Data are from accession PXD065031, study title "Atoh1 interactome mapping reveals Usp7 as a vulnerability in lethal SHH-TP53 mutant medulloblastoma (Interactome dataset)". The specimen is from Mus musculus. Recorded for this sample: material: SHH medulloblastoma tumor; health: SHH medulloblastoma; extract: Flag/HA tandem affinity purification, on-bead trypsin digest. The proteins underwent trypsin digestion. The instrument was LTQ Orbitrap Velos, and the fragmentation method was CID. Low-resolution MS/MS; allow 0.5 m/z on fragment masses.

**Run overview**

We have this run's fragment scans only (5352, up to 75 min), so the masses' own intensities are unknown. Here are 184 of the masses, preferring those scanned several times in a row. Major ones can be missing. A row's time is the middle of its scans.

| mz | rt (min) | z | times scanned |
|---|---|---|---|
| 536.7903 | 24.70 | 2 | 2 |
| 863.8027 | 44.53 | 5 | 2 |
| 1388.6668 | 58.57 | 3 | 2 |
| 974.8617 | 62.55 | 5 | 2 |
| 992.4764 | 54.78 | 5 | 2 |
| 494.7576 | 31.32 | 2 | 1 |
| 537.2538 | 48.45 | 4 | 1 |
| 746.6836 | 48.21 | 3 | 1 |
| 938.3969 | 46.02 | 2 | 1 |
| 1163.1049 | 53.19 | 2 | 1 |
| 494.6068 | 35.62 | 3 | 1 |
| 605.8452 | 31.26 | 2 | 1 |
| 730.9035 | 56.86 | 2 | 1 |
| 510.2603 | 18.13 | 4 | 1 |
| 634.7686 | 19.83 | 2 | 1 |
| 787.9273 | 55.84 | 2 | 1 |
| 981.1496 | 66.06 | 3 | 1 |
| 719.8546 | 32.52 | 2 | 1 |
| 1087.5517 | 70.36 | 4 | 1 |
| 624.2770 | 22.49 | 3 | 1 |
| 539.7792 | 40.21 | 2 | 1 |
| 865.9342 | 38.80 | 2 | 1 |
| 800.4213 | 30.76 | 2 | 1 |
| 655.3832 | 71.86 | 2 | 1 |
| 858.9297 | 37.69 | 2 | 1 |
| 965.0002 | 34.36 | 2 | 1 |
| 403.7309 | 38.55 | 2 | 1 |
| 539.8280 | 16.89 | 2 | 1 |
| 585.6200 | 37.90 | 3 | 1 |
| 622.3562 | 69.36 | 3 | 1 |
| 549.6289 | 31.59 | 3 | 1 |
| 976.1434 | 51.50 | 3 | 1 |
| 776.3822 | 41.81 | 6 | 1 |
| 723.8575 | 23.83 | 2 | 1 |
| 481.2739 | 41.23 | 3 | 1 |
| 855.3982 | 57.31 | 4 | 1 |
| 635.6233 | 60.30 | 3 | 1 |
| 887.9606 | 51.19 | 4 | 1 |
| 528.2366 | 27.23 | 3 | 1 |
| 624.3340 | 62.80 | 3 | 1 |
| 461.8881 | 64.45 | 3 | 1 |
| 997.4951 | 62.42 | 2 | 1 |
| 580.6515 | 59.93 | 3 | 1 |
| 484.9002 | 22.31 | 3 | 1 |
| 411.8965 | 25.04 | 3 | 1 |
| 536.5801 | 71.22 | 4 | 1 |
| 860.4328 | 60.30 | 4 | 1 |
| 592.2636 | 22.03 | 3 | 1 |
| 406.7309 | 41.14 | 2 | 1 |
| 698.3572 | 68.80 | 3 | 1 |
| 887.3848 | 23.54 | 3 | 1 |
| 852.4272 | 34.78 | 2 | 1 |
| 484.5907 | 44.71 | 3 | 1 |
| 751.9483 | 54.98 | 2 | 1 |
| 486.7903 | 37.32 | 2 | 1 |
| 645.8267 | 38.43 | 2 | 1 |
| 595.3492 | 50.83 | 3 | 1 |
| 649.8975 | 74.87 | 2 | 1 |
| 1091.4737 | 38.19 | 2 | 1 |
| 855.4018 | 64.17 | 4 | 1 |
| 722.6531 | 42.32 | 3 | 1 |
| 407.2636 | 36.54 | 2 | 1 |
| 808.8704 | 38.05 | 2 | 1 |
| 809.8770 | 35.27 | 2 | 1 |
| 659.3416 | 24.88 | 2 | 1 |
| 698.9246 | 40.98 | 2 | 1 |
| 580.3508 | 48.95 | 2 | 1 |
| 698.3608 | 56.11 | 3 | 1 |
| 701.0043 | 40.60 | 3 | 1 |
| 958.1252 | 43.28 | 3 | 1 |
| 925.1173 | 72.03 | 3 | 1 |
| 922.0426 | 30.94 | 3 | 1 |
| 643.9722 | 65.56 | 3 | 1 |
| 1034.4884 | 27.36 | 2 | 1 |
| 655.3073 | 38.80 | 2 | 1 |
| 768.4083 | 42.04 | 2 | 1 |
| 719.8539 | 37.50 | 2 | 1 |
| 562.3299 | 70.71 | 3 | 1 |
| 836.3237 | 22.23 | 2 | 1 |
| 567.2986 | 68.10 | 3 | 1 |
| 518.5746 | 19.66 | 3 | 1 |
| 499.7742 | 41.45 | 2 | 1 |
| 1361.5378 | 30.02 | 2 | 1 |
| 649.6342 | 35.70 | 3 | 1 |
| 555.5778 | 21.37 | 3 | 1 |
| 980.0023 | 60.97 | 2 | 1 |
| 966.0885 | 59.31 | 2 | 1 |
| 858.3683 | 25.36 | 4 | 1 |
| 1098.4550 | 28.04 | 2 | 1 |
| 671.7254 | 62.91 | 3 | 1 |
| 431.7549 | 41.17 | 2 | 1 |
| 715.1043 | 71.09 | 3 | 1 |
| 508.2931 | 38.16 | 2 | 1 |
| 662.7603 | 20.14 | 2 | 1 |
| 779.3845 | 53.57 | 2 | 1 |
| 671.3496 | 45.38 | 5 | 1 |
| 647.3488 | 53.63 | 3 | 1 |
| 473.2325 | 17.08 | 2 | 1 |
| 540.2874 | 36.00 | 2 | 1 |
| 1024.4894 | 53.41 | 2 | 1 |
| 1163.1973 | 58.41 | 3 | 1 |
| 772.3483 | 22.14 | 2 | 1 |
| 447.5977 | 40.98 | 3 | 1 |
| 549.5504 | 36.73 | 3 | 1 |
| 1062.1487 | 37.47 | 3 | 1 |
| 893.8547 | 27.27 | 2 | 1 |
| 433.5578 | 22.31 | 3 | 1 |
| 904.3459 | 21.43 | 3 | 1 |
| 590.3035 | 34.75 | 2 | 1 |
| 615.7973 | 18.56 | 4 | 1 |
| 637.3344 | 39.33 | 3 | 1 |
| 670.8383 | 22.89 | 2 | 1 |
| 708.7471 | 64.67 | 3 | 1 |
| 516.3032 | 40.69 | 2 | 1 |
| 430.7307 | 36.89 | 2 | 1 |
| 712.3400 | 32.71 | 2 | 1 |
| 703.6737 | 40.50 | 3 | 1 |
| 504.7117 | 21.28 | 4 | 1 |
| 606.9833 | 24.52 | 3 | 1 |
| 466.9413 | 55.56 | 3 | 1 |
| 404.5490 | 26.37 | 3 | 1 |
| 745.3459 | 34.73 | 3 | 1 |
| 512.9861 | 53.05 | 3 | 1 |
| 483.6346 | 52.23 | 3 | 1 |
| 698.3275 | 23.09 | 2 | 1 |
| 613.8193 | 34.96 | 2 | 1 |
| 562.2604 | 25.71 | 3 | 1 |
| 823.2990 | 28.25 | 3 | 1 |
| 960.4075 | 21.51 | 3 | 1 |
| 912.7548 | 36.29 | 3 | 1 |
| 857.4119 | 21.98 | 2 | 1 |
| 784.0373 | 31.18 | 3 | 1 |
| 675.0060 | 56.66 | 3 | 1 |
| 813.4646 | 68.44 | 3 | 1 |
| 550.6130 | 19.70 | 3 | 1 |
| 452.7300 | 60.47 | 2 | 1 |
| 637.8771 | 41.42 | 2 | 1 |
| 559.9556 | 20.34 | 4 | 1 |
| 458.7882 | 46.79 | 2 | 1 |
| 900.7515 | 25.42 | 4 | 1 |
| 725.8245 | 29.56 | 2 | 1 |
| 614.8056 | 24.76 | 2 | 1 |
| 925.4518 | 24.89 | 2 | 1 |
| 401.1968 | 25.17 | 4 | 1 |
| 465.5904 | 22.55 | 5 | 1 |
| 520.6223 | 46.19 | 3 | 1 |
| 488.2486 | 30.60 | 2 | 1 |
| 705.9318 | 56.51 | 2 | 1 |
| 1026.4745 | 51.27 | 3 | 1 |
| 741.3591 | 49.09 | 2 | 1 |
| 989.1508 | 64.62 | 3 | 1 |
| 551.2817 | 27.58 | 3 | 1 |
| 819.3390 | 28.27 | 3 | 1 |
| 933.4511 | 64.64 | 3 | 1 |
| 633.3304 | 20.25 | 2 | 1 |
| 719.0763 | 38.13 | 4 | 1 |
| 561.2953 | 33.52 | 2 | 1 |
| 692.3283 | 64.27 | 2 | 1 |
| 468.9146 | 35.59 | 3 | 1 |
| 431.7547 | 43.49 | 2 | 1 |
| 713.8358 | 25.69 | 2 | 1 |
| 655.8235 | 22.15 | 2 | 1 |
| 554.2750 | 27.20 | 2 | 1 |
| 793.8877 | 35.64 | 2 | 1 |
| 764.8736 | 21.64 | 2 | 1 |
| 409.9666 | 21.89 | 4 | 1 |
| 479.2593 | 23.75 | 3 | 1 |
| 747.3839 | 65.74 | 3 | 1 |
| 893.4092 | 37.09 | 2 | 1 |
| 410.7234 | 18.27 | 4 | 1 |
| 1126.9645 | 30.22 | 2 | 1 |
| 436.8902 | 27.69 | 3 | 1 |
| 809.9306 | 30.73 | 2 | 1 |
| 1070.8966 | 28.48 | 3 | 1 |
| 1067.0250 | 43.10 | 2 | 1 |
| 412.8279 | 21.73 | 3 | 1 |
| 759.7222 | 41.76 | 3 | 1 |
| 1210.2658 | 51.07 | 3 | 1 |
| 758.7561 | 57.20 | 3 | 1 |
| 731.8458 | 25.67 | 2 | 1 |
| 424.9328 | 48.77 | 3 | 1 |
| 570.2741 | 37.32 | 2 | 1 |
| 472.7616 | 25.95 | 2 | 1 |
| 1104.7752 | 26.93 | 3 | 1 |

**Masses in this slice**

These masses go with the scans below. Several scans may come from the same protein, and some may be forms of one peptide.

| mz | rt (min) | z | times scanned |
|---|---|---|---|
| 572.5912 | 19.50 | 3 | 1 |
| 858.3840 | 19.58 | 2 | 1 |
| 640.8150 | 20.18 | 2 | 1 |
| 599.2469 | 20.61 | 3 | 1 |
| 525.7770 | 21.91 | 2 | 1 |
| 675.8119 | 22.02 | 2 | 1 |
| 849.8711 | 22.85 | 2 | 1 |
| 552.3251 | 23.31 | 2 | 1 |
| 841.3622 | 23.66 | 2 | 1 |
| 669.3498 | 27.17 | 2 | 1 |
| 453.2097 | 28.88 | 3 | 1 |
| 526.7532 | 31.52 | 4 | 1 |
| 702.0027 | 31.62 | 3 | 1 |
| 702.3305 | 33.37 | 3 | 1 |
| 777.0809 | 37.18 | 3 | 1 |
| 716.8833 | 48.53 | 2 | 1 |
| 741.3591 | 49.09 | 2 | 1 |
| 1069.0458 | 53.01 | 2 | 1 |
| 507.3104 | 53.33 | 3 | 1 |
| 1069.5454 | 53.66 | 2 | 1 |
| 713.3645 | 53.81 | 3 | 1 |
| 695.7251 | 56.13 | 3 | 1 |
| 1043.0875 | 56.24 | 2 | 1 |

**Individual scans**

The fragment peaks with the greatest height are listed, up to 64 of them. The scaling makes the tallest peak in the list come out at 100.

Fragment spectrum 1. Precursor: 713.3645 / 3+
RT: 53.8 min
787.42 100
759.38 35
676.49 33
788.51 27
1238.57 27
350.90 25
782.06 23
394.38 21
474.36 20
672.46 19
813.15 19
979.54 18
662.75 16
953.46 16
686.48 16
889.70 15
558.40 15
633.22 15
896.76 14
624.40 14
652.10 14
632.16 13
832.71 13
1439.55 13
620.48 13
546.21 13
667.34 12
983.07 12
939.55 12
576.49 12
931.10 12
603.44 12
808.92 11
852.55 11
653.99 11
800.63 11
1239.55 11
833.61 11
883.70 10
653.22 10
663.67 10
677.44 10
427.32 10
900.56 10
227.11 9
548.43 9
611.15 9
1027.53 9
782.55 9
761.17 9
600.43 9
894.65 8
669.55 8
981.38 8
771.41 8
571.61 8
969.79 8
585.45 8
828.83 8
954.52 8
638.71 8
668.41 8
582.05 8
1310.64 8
Candidates: {"FLTTLQQFGSDISPEIGER": "firm"}
Source protein: Protein CBFA2T3 (Cbfa2t3, O54972)
Explained peaks: 350.90: y6++, 394.38: y7++, 474.36: y4, 558.40: b5-H2O, 576.49: b5, 603.44: y5, 653.99: y12++, 667.34: b12-H2O++, 676.49: b12++, 686.48: b6-H2O, 759.38: b14-H2O++, 782.06: y14++, 787.42: y7, 788.51: y7 13C, 889.70: b16++, 900.56: y8, 939.55: y17++, 979.54: b8, 1238.57: b11, 1239.55: b11 13C

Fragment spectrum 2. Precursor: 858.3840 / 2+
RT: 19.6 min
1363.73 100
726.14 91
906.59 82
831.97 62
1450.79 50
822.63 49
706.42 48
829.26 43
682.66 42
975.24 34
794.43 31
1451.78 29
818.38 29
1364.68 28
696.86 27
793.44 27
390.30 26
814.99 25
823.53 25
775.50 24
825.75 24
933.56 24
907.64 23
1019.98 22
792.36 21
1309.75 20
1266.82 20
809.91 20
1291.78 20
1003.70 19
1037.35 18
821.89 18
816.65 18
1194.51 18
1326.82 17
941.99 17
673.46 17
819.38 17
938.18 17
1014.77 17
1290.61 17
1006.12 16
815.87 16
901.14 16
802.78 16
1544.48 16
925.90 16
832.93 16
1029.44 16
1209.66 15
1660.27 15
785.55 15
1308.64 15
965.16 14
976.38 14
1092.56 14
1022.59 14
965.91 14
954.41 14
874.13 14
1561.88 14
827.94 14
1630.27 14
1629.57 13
Candidates: {"QHSPGSTDSLSNDSQR": "firm"}
Source protein: Protein CBFA2T2 (Cbfa2t2, O70374)
Explained peaks: 390.30: y3, 682.66: y13++, 706.42: y6, 726.14: y14++, 792.36: b8-H2O, 793.44: b8-NH3, 794.43: y15++, 906.59: y8, 907.64: y8 13C, 1194.51: b12-NH3, 1209.66: y11, 1308.64: b13-H2O, 1363.73: y13, 1364.68: y13 13C, 1450.79: y14, 1451.78: y14 13C

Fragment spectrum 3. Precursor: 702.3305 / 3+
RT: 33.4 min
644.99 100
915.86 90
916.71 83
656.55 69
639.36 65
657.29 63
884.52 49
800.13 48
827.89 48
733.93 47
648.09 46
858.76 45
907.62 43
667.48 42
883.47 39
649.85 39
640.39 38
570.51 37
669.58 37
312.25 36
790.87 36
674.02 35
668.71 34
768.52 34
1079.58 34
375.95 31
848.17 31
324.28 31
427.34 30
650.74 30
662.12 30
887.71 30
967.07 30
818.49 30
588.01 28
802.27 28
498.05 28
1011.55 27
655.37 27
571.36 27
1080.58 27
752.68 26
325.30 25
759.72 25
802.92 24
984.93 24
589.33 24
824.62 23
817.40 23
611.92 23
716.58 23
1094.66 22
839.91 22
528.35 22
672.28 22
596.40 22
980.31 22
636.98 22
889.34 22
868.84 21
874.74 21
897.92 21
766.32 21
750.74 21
Candidates: {"HHNLSLN[+0.9840]GGYQDELVDHR": "good"}
Source protein: Protein CBFA2T2 (Cbfa2t2, O70374)
Explained peaks: 312.25: y2, 427.34: y3, 588.01: y9++, 589.33: b5, 611.92: b11++, 639.36: y5, 644.99: y11++, 669.58: b12++, 733.93: b13++, 768.52: y6, 802.27: y14++, 817.40: b7, 839.91: b15++, 858.76: y15++, 883.47: y7, 915.86: y16++, 984.93: y17++, 1011.55: y8, 1094.66: b10

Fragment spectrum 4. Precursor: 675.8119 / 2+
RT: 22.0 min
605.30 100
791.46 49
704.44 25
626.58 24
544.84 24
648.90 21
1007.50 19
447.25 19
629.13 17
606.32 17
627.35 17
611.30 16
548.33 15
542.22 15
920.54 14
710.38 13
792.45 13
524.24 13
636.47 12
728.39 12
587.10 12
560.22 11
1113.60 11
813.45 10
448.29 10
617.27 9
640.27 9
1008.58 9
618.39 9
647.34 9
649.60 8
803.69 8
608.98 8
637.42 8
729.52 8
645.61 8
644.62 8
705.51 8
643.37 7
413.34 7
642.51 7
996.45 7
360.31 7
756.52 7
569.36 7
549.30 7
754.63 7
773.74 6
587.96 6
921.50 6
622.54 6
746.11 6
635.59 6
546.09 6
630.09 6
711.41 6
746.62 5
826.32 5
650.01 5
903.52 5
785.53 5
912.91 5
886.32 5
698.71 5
Candidates: {"EDVSESVGTSGQR": "firm"}
Source protein: E3 ubiquitin-protein ligase TRIM33 (Trim33, Q99PP7)
Explained peaks: 360.31: y3, 413.34: b4-H2O, 447.25: y4, 542.22: b5-H2O, 548.33: y5, 549.30: y5 13C, 560.22: b5, 605.30: y6, 606.32: y6 13C, 611.30: y12++, 647.34: b6, 704.44: y7, 705.51: y7 13C, 728.39: b7-H2O, 791.46: y8, 792.45: y8 13C, 886.32: b9-H2O, 903.52: y9-NH3, 920.54: y9, 921.50: y9 13C, 1007.50: y10, 1008.58: y10 13C

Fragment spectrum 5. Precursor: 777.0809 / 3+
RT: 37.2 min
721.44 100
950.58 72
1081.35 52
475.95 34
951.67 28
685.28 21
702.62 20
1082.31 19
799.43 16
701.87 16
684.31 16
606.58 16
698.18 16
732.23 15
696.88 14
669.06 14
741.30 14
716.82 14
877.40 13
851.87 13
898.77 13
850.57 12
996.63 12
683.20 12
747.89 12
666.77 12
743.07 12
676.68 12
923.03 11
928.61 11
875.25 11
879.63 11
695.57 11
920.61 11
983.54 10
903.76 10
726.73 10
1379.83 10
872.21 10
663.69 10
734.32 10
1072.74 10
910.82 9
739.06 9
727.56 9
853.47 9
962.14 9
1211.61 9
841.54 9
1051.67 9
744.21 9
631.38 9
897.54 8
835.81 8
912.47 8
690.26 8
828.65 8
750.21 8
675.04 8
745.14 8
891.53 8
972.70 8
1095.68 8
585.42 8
Candidates: {"PAPGYTPNVVVGQVPPGTNHISK": "good"}
Source protein: E3 ubiquitin-protein ligase TRIM33 (Trim33, Q99PP7)
Explained peaks: 475.95: y9++, 684.31: b7, 721.44: y21+++, 853.47: y8, 872.21: y17++, 897.54: b9, 950.58: y9, 951.67: y9 13C, 996.63: b10, 1081.35: y21++, 1095.68: b11, 1379.83: b14

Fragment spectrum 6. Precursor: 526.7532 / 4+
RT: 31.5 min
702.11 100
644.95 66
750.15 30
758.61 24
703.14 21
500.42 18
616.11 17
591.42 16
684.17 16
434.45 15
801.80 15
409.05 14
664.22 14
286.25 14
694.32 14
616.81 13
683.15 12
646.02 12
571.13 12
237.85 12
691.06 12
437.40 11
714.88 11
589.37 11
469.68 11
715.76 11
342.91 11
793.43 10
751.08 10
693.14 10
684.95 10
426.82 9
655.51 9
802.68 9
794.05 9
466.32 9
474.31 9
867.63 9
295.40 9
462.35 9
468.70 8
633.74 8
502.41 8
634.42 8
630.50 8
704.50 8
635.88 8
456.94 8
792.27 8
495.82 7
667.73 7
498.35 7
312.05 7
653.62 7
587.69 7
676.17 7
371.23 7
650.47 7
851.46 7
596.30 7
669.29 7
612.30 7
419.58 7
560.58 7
Against scan 3, this peptide measures about 0.99 Da lighter. The peaks in common include scan 3's b5, y2, y9++, y11++ and y14++.
Candidates: {"HHNLSLNGGYQDELVDHR": "firm"}
Source protein: Protein CBFA2T2 (Cbfa2t2, O70374)
Explained peaks: 312.05: y2, 371.23: b3-H2O, 437.40: b8++, 502.41: b4, 587.69: y9++, 589.37: b5, 635.88: y11-H2O++, 644.95: y11++, 702.11: y12++, 758.61: y13++, 801.80: y14++

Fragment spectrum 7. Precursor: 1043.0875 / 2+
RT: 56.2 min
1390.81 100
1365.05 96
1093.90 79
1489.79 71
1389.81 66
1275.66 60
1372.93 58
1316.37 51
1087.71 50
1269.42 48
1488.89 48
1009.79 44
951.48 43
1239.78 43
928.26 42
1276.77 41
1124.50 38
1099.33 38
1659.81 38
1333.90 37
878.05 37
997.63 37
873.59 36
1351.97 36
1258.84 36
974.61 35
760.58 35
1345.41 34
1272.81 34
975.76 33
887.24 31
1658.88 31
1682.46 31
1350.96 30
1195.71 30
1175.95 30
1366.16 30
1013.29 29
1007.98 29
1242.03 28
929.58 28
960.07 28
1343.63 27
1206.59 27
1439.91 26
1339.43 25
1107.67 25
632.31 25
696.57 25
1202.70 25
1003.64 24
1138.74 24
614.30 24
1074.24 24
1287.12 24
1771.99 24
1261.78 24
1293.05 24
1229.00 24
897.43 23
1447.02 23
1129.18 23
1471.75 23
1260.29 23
Candidates: {"TLVLGLVNSTLTIEEFHAK": "firm"}
Source protein: Protein CBFA2T3 (Cbfa2t3, O54972)
Explained peaks: 614.30: y5-NH3, 696.57: b7, 760.58: y6, 873.59: y7, 974.61: y8, 1087.71: y9, 1195.71: b12-NH3, 1275.66: y11, 1276.77: y11 13C, 1389.81: y12, 1471.75: y13-NH3, 1488.89: y13, 1658.88: y15, 1659.81: y15 13C, 1771.99: y16

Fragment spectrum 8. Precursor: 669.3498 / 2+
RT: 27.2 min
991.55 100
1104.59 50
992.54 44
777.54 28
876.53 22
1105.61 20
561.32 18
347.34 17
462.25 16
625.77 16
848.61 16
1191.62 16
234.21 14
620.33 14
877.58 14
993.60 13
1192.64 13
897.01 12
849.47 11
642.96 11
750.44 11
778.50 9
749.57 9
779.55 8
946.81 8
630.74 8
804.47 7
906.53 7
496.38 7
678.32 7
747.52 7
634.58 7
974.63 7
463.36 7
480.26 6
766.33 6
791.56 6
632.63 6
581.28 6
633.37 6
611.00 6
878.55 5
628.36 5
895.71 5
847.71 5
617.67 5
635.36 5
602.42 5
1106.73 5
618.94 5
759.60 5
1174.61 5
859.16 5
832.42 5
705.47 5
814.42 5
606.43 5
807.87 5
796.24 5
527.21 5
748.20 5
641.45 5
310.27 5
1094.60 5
Candidates: {"SQMLKQM[+15.9949]QLSK": "firm"}
Source protein: Solute carrier family 12 member 7 (Slc12a7, Q9WVL3)
Explained peaks: 234.21: y2, 347.34: y3 or b3, 625.77: y10++, 750.44: y6, 991.55: y8 or b8, 1104.59: b9, 1174.61: b10-NH3, 1191.62: b10, 1192.64: b10 13C

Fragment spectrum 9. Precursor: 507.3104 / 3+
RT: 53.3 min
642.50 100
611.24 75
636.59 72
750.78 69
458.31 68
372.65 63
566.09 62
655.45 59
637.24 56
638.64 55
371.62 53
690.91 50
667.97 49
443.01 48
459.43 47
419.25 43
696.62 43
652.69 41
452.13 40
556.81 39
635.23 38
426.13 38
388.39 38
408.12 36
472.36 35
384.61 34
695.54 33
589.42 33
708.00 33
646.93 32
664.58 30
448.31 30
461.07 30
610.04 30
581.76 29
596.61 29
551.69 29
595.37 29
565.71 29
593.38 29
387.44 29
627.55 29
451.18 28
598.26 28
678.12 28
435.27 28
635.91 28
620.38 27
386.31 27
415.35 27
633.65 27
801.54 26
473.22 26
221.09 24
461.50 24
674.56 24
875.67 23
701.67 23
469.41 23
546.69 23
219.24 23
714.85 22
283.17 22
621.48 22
Candidates: unassigned

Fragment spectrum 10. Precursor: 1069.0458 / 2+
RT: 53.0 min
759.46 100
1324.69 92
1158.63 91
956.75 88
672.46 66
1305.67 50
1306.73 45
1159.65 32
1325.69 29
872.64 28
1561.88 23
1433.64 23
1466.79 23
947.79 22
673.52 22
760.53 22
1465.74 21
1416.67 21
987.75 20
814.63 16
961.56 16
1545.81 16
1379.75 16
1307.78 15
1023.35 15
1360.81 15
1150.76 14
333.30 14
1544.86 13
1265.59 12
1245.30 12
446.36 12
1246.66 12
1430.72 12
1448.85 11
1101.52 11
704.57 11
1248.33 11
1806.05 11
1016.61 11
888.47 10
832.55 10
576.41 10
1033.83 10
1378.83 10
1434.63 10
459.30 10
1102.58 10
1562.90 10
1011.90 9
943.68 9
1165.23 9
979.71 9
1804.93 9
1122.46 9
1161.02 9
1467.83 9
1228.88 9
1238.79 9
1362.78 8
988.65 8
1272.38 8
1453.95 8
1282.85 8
Candidates: {"FLTTLQQFGNDISPEIGEK": "firm"}
Source protein: Protein CBFA2T2 (Cbfa2t2, O70374)
Explained peaks: 333.30: y3, 446.36: y4, 576.41: b5, 672.46: y6, 673.52: y6 13C, 704.57: b6, 759.46: y7, 760.53: y7 13C, 814.63: b7-H2O, 832.55: b7, 872.64: y8, 888.47: y16++, 961.56: b8-H2O, 979.71: b8, 987.75: y9, 988.65: y9 13C, 1101.52: y10, 1102.58: y10 13C, 1150.76: b10, 1158.63: y11, 1159.65: y11 13C, 1265.59: b11, 1305.67: y12, 1306.73: y12 13C, 1360.81: b12-H2O, 1378.83: b12, 1416.67: y13-NH3, 1433.64: y13, 1434.63: y13 13C, 1448.85: b13-NH3, 1465.74: b13, 1466.79: b13 13C, 1544.86: b14-H2O or y14-NH3, 1545.81: b14-NH3, 1561.88: y14, 1804.93: b16, 1806.05: b16 13C

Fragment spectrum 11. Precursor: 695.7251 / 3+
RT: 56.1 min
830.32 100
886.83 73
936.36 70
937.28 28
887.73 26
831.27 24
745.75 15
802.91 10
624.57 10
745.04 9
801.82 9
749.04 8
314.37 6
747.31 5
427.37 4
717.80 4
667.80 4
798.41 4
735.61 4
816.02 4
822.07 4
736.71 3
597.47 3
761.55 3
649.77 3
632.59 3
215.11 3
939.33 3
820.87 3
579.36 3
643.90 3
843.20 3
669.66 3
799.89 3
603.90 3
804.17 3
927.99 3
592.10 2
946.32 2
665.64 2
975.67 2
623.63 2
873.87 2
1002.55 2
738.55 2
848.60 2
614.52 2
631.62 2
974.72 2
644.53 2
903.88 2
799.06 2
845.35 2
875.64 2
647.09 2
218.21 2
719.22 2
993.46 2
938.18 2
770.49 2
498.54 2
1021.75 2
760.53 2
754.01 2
Candidates: {"TLVLGLVNSTLTIEEFHAK": "firm"}
Source protein: Protein CBFA2T3 (Cbfa2t3, O54972)
Explained peaks: 215.11: b2, 314.37: b3, 427.37: b4, 579.36: b6-H2O, 597.47: b6, 624.57: y17+++, 745.04: y13++, 801.82: y14++, 830.32: y15++, 886.83: y16++, 936.36: y17++, 974.72: y8

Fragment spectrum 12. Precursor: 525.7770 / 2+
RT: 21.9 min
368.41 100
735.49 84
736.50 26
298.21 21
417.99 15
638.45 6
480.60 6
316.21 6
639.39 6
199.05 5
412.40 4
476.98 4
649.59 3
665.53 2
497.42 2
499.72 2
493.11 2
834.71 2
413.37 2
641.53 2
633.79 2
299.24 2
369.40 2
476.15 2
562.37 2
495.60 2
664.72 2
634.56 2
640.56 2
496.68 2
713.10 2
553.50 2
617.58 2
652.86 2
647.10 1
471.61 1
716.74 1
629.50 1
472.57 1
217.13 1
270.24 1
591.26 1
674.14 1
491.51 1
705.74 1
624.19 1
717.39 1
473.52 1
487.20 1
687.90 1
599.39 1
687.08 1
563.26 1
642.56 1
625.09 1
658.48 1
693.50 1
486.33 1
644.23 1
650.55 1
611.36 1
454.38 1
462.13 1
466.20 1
Candidates: {"DTVPPEPPAK": "firm"}
Source protein: Protein CBFA2T2 (Cbfa2t2, O70374)
Explained peaks: 199.05: b2-H2O, 298.21: b3-H2O, 316.21: b3, 368.41: y7++, 412.40: y4, 417.99: y8++, 638.45: y6, 639.39: b6, 640.56: b6 13C, 735.49: y7, 736.50: b7, 834.71: y8

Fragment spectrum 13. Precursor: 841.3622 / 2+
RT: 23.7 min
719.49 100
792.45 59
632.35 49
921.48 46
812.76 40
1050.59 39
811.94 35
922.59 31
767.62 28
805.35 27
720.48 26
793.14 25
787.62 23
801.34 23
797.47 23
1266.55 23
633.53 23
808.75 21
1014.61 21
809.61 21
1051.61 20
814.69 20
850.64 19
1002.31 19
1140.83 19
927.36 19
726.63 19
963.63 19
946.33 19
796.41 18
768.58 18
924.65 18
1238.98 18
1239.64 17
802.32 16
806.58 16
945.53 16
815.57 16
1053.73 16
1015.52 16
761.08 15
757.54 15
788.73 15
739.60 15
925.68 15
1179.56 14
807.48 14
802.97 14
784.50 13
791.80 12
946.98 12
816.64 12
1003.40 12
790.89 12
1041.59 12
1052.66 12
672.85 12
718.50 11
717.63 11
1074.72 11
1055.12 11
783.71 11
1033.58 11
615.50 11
Candidates: {"TEANSEEAMSPATSEK": "firm"}
Source protein: Centrosomal protein of 97 kDa (Cep97, Q9CZ62)
Explained peaks: 632.35: b6 or y6, 719.49: y7, 720.48: y7 13C, 726.63: y14++, 850.64: y8, 921.48: y9, 922.59: y9 13C, 945.53: b9-H2O, 1050.59: y10, 1051.61: y10 13C, 1179.56: y11, 1266.55: y12

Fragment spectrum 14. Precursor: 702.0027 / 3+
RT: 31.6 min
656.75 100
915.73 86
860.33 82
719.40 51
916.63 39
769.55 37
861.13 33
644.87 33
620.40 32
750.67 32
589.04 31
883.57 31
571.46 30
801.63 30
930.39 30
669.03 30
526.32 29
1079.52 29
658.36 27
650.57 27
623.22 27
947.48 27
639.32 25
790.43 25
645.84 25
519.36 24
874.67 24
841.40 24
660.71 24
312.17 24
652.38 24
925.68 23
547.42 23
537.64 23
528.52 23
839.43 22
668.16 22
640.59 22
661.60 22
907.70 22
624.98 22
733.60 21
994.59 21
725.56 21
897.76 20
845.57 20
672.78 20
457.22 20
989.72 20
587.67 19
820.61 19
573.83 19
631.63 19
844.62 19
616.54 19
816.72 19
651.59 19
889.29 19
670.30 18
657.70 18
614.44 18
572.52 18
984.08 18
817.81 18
Same neutral mass as scan 6, at another charge and at about the same time. Shared peaks include that scan's b5, y2, y9++ and y11++.
Candidates: {"HHNLSLNGGYQDELVDHR": "firm"}
Source protein: Protein CBFA2T2 (Cbfa2t2, O70374)
Explained peaks: 312.17: y2, 526.32: y4, 547.42: b10++, 587.67: y9++, 589.04: b5, 616.54: y10++, 639.32: y5, 644.87: y11++, 669.03: b12++, 733.60: b13++, 839.43: b15++, 883.57: y7, 915.73: y16++, 930.39: b9, 984.08: y17++

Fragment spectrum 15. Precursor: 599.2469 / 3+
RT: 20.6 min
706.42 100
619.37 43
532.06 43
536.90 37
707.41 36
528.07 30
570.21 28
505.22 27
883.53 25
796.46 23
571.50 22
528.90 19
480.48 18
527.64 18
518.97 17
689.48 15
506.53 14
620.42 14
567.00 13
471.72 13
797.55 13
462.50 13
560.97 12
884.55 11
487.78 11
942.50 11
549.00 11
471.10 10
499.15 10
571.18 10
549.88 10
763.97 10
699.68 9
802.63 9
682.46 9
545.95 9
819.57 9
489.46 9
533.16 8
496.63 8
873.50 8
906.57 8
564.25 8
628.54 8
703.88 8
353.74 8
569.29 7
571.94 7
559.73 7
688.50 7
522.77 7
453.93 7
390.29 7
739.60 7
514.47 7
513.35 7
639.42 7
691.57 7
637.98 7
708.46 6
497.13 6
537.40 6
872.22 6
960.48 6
Against scan 2, this peptide measures about 79.97 Da heavier. Recurring here: that scan's y3, y6, y8 and y13++.
Candidates: {"QHS[+79.9663]PGSTDSLSNDSQR": "fair"}
Source protein: Protein CBFA2T2 (Cbfa2t2, O70374), if the peptide is right
Explained peaks: 353.74: y6++, 390.29: y3, 453.93: y8++, 489.46: b9++, 497.13: b10-H3PO4++, 505.22: y4, 536.90: b10-H2O++, 545.95: b10++, 567.00: precursor-H3PO4+++, 569.29: b5-H2O, 570.21: b5-NH3, 571.18: b5-NH3 13C, 619.37: y5, 620.42: y5 13C, 682.46: y13++, 688.50: y6-H2O, 703.88: b13++, 706.42: y6, 707.41: y6 13C, 819.57: y7, 906.57: y8

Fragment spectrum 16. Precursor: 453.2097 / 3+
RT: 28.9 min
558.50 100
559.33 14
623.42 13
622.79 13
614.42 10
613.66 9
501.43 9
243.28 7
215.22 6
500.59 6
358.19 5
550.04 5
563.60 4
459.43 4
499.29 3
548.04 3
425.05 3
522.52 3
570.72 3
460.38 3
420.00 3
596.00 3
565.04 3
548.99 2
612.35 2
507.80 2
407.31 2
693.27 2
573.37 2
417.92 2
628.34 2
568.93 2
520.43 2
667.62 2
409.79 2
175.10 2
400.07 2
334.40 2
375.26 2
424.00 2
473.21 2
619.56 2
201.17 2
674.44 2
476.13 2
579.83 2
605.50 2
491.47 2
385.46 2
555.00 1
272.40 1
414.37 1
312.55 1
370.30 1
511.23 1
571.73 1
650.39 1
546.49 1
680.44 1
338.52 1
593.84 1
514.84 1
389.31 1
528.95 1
Candidates: {"LEDMAMAHHFR": "firm"}
Source protein: Protein CBFA2T3 (Cbfa2t3, O54972)
Explained peaks: 215.22: a2, 243.28: b2, 358.19: b3, 459.43: y3, 558.50: y9++, 622.79: y10++

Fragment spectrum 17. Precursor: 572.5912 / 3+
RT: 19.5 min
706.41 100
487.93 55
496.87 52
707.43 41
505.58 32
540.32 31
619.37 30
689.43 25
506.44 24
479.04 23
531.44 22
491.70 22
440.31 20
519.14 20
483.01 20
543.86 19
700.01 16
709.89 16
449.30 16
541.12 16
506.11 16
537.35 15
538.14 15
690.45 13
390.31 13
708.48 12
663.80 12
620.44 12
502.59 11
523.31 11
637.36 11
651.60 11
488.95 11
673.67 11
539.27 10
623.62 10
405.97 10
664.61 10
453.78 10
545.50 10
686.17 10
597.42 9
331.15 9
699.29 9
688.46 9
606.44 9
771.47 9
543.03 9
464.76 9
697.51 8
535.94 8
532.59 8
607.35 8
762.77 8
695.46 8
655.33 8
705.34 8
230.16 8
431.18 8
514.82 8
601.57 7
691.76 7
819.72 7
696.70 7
Candidates: {"QHSPGSTDSLSNDSQR": "firm"}
Source protein: Protein CBFA2T2 (Cbfa2t2, O70374)
Explained peaks: 390.31: y3, 405.97: b8++, 449.30: b9++, 453.78: y8++, 496.87: b10-H2O++, 506.11: b10++, 540.32: b11-H2O++, 606.44: b12++, 619.37: y5, 620.44: y5 13C, 663.80: b13++, 695.46: b7, 706.41: y6, 771.47: b15++, 819.72: y7

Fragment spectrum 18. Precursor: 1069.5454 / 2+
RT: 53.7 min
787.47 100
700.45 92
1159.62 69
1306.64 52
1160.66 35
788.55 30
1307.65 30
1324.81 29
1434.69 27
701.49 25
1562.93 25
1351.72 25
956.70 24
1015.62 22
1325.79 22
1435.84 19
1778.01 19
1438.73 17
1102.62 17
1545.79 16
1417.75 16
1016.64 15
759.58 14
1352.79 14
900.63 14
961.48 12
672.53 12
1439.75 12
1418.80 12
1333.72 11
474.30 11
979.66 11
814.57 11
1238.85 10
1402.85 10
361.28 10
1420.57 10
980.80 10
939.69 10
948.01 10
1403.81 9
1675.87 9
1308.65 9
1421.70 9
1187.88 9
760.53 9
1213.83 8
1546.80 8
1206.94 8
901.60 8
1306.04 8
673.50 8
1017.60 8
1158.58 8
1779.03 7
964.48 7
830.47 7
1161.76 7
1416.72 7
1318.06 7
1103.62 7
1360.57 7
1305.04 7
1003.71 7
Same neutral mass as scan 1, at another charge and at about the same time. Shared peaks include scan 1's b8, y4, y7, y8 and y17++.
Candidates: {"FLTTLQQFGSDISPEIGER": "firm"}
Source protein: Protein CBFA2T3 (Cbfa2t3, O54972)
Explained peaks: 361.28: y3, 474.30: y4, 700.45: y6, 701.49: y6 13C, 787.47: y7, 788.55: y7 13C, 814.57: b7-H2O, 900.63: y8, 901.60: y8 13C, 939.69: y17++, 961.48: b8-H2O, 979.66: b8, 1015.62: y9, 1016.64: y9 13C, 1102.62: y10, 1103.62: y10 13C, 1159.62: y11, 1160.66: y11 13C, 1306.64: y12, 1307.65: y12 13C, 1333.72: b12-H2O, 1351.72: b12, 1352.79: b12 13C, 1416.72: y13-H2O, 1417.75: y13-NH3, 1418.80: y13-NH3 13C, 1434.69: y13, 1435.84: y13 13C, 1438.73: b13, 1439.75: b13 13C, 1545.79: y14-NH3, 1546.80: y14-NH3 13C, 1562.93: y14, 1675.87: y15, 1778.01: b16, 1779.03: b16 13C

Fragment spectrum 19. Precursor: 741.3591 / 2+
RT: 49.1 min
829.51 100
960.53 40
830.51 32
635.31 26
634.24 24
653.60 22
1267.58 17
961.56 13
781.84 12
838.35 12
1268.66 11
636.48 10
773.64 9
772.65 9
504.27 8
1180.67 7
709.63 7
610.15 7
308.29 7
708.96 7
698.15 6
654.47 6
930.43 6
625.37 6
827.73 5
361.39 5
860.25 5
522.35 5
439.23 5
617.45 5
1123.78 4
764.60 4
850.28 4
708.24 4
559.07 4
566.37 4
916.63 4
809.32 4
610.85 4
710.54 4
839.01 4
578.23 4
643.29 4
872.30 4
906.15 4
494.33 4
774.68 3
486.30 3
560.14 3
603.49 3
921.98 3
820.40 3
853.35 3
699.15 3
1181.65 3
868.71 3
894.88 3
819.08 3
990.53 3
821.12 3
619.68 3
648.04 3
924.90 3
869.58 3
Candidates: {"TLSGYMPEEIWR": "firm"}
Source protein: Protein CBFA2T3 (Cbfa2t3, O54972)
Explained peaks: 361.39: y2, 494.33: a5, 504.27: b5-H2O, 522.35: b5, 603.49: y4, 634.24: y10++, 635.31: b6-H2O, 636.48: b6-H2O 13C, 653.60: b6, 654.47: b6 13C, 829.51: y6, 830.51: y6 13C, 960.53: y7, 961.56: y7 13C, 990.53: b9-H2O, 1180.67: y9, 1181.65: y9 13C, 1267.58: y10, 1268.66: y10 13C

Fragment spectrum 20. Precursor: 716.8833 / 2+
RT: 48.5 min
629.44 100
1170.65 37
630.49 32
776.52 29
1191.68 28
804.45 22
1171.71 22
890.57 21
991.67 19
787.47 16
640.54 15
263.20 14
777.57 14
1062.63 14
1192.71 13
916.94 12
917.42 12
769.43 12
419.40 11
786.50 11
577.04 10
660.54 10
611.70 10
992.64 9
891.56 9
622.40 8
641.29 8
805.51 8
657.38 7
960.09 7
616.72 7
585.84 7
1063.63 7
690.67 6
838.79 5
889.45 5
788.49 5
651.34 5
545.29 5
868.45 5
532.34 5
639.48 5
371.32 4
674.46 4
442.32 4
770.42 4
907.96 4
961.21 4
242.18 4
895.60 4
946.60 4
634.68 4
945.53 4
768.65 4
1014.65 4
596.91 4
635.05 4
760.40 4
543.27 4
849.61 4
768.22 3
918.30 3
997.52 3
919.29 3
Candidates: {"LQEATNFPLRPF": "firm"}
Source protein: Protein CBFA2T3 (Cbfa2t3, O54972) (or a close relative)
Explained peaks: 242.18: b2, 263.20: y2, 371.32: b3, 419.40: y3, 442.32: b4, 532.34: y4, 543.27: b5, 629.44: y5, 630.49: y5 13C, 639.48: b6-H2O, 657.38: b6, 660.54: y11++, 776.52: y6, 777.57: y6 13C, 786.50: b7-H2O, 787.47: b7-NH3, 788.49: b7-NH3 13C, 804.45: b7, 805.51: b7 13C, 890.57: y7, 891.56: y7 13C, 991.67: y8, 992.64: y8 13C, 997.52: b9-NH3, 1014.65: b9, 1062.63: y9, 1063.63: y9 13C, 1170.65: b10, 1171.71: b10 13C, 1191.68: y10, 1192.71: y10 13C

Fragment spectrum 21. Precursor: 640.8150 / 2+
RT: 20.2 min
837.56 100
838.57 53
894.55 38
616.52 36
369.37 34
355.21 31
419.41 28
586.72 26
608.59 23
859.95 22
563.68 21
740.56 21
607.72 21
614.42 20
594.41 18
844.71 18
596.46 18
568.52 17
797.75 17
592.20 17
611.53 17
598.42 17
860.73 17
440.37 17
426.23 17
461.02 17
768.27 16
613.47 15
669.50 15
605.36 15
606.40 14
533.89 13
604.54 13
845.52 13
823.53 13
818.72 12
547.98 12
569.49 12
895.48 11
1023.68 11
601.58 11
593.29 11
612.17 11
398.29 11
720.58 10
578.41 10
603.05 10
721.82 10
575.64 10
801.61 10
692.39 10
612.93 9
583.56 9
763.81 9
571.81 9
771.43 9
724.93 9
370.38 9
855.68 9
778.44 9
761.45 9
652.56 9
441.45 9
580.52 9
Candidates: {"EQDAPATQAPPR": "firm"}
Source protein: Zinc finger protein 516 (Znf516, Q7TSH3)
Explained peaks: 355.21: b3-H2O, 369.37: y3, 370.38: y3 13C, 426.23: b4-H2O, 440.37: y4, 568.52: y5, 594.41: b6-H2O, 669.50: y6, 740.56: y7, 837.56: y8, 838.57: y8 13C, 894.55: b9-H2O, 1023.68: y10

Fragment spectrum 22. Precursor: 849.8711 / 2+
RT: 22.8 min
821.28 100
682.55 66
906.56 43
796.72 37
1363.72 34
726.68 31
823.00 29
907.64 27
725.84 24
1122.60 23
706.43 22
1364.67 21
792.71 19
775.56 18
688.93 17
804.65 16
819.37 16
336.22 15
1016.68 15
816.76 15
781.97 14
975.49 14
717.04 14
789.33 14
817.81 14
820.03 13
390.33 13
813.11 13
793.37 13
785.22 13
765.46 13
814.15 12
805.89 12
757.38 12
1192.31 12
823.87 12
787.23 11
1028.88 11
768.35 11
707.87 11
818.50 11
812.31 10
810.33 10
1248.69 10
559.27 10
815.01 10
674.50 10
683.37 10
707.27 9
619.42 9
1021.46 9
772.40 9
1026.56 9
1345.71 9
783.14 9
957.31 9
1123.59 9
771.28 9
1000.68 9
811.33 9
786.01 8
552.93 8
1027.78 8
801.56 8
Against scan 17, this peptide measures about 17.02 Da lighter. Recurring here: scan 17's y3, y5, y6 and y7.
Candidates: {"[-17.0265]-QHSPGSTDSLSNDSQR": "firm"}
Source protein: Protein CBFA2T2 (Cbfa2t2, O70374)
Explained peaks: 336.22: b3, 390.33: y3, 552.93: y10-H2O++, 559.27: b6-H2O, 619.42: y5, 682.55: y13++, 706.43: y6, 707.27: y6 13C, 793.37: b8, 801.56: y7-H2O, 819.37: y7, 906.56: y8, 907.64: y8 13C, 975.49: b10-H2O, 1021.46: y9, 1122.60: y10, 1123.59: y10 13C, 1345.71: y13-H2O, 1363.72: y13, 1364.67: y13 13C

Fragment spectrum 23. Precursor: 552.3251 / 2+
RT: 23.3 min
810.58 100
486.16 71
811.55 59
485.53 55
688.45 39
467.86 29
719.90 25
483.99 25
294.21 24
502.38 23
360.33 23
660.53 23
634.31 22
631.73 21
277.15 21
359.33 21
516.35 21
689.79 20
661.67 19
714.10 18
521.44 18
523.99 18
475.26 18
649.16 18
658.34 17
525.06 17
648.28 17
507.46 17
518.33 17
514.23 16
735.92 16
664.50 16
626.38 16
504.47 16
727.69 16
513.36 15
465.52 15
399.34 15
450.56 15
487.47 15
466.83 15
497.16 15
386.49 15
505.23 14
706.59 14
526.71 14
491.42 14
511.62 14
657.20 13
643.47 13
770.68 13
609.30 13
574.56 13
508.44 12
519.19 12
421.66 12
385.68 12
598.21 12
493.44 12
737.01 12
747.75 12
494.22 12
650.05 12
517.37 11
Candidates: {"HRPLAIPGSR": "fair"}
Source protein: Protein CBFA2T3 (Cbfa2t3, O54972), if the peptide is right
Explained peaks: 277.15: b2-NH3, 294.21: b2, 486.16: b4-H2O, 504.47: b4, 688.45: b6, 810.58: y8, 811.55: y8 13C

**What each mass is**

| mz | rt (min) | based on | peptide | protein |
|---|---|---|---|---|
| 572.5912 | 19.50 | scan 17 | QHSPGSTDSLSNDSQR | Cbfa2t2 |
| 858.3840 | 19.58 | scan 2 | QHSPGSTDSLSNDSQR | Cbfa2t2 |
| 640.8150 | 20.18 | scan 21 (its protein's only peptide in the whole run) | EQDAPATQAPPR | Znf516 (rests on one peptide) |
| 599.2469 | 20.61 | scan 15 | QHS[+79.9663]PGSTDSLSNDSQR (uncertain) | Cbfa2t2, if the peptide is right |
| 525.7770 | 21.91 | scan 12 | DTVPPEPPAK | Cbfa2t2 |
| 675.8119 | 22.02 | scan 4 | EDVSESVGTSGQR | Trim33 |
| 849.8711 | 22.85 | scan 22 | [-17.0265]-QHSPGSTDSLSNDSQR | Cbfa2t2 |
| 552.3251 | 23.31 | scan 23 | HRPLAIPGSR (uncertain) | Cbfa2t3, if the peptide is right |
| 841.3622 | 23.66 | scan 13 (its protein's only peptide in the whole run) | TEANSEEAMSPATSEK | Cep97 (rests on one peptide) |
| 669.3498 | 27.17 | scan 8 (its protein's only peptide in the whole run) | SQMLKQM[+15.9949]QLSK | Slc12a7 (rests on one peptide) |
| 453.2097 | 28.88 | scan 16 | LEDMAMAHHFR | Cbfa2t3 |
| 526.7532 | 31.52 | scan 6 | HHNLSLNGGYQDELVDHR | Cbfa2t2 |
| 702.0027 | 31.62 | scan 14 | HHNLSLNGGYQDELVDHR | Cbfa2t2 |
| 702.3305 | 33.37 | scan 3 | HHNLSLN[+0.9840]GGYQDELVDHR | Cbfa2t2 |
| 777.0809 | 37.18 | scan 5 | PAPGYTPNVVVGQVPPGTNHISK | Trim33 |
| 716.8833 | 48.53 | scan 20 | LQEATNFPLRPF | Cbfa2t3 (or a close relative) |
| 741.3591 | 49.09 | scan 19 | TLSGYMPEEIWR | Cbfa2t3 |
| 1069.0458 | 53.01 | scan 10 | FLTTLQQFGNDISPEIGEK | Cbfa2t2 |
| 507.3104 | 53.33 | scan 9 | no label | - |
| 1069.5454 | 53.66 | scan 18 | FLTTLQQFGSDISPEIGER | Cbfa2t3 |
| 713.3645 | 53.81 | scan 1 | FLTTLQQFGSDISPEIGER | Cbfa2t3 |
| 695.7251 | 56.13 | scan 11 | TLVLGLVNSTLTIEEFHAK | Cbfa2t3 |
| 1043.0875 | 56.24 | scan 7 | TLVLGLVNSTLTIEEFHAK | Cbfa2t3 |

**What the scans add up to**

- Scans 1, 7, 11, 16, 18, 19 and 20: 5 peptides of Protein CBFA2T3 (Cbfa2t3, O54972). These scans cover residues 155-173, 176-206, 321-331 and 454-465 of its 620 residues. 1 of the peptides could also come from a close relative. Scan 23 may belong here too.
- Scans 2, 3, 6, 10, 12, 14, 17 and 22: 4 peptides of Protein CBFA2T2 (Cbfa2t2, O70374). These scans cover residues 113-131, 240-249, 312-329 and 398-413 of its 594 residues. Scan 15 may belong here too.
- Scans 4 and 5: 2 peptides of E3 ubiquitin-protein ligase TRIM33 (Trim33, Q99PP7). These scans cover residues 276-288 and 498-520 of its 1142 residues.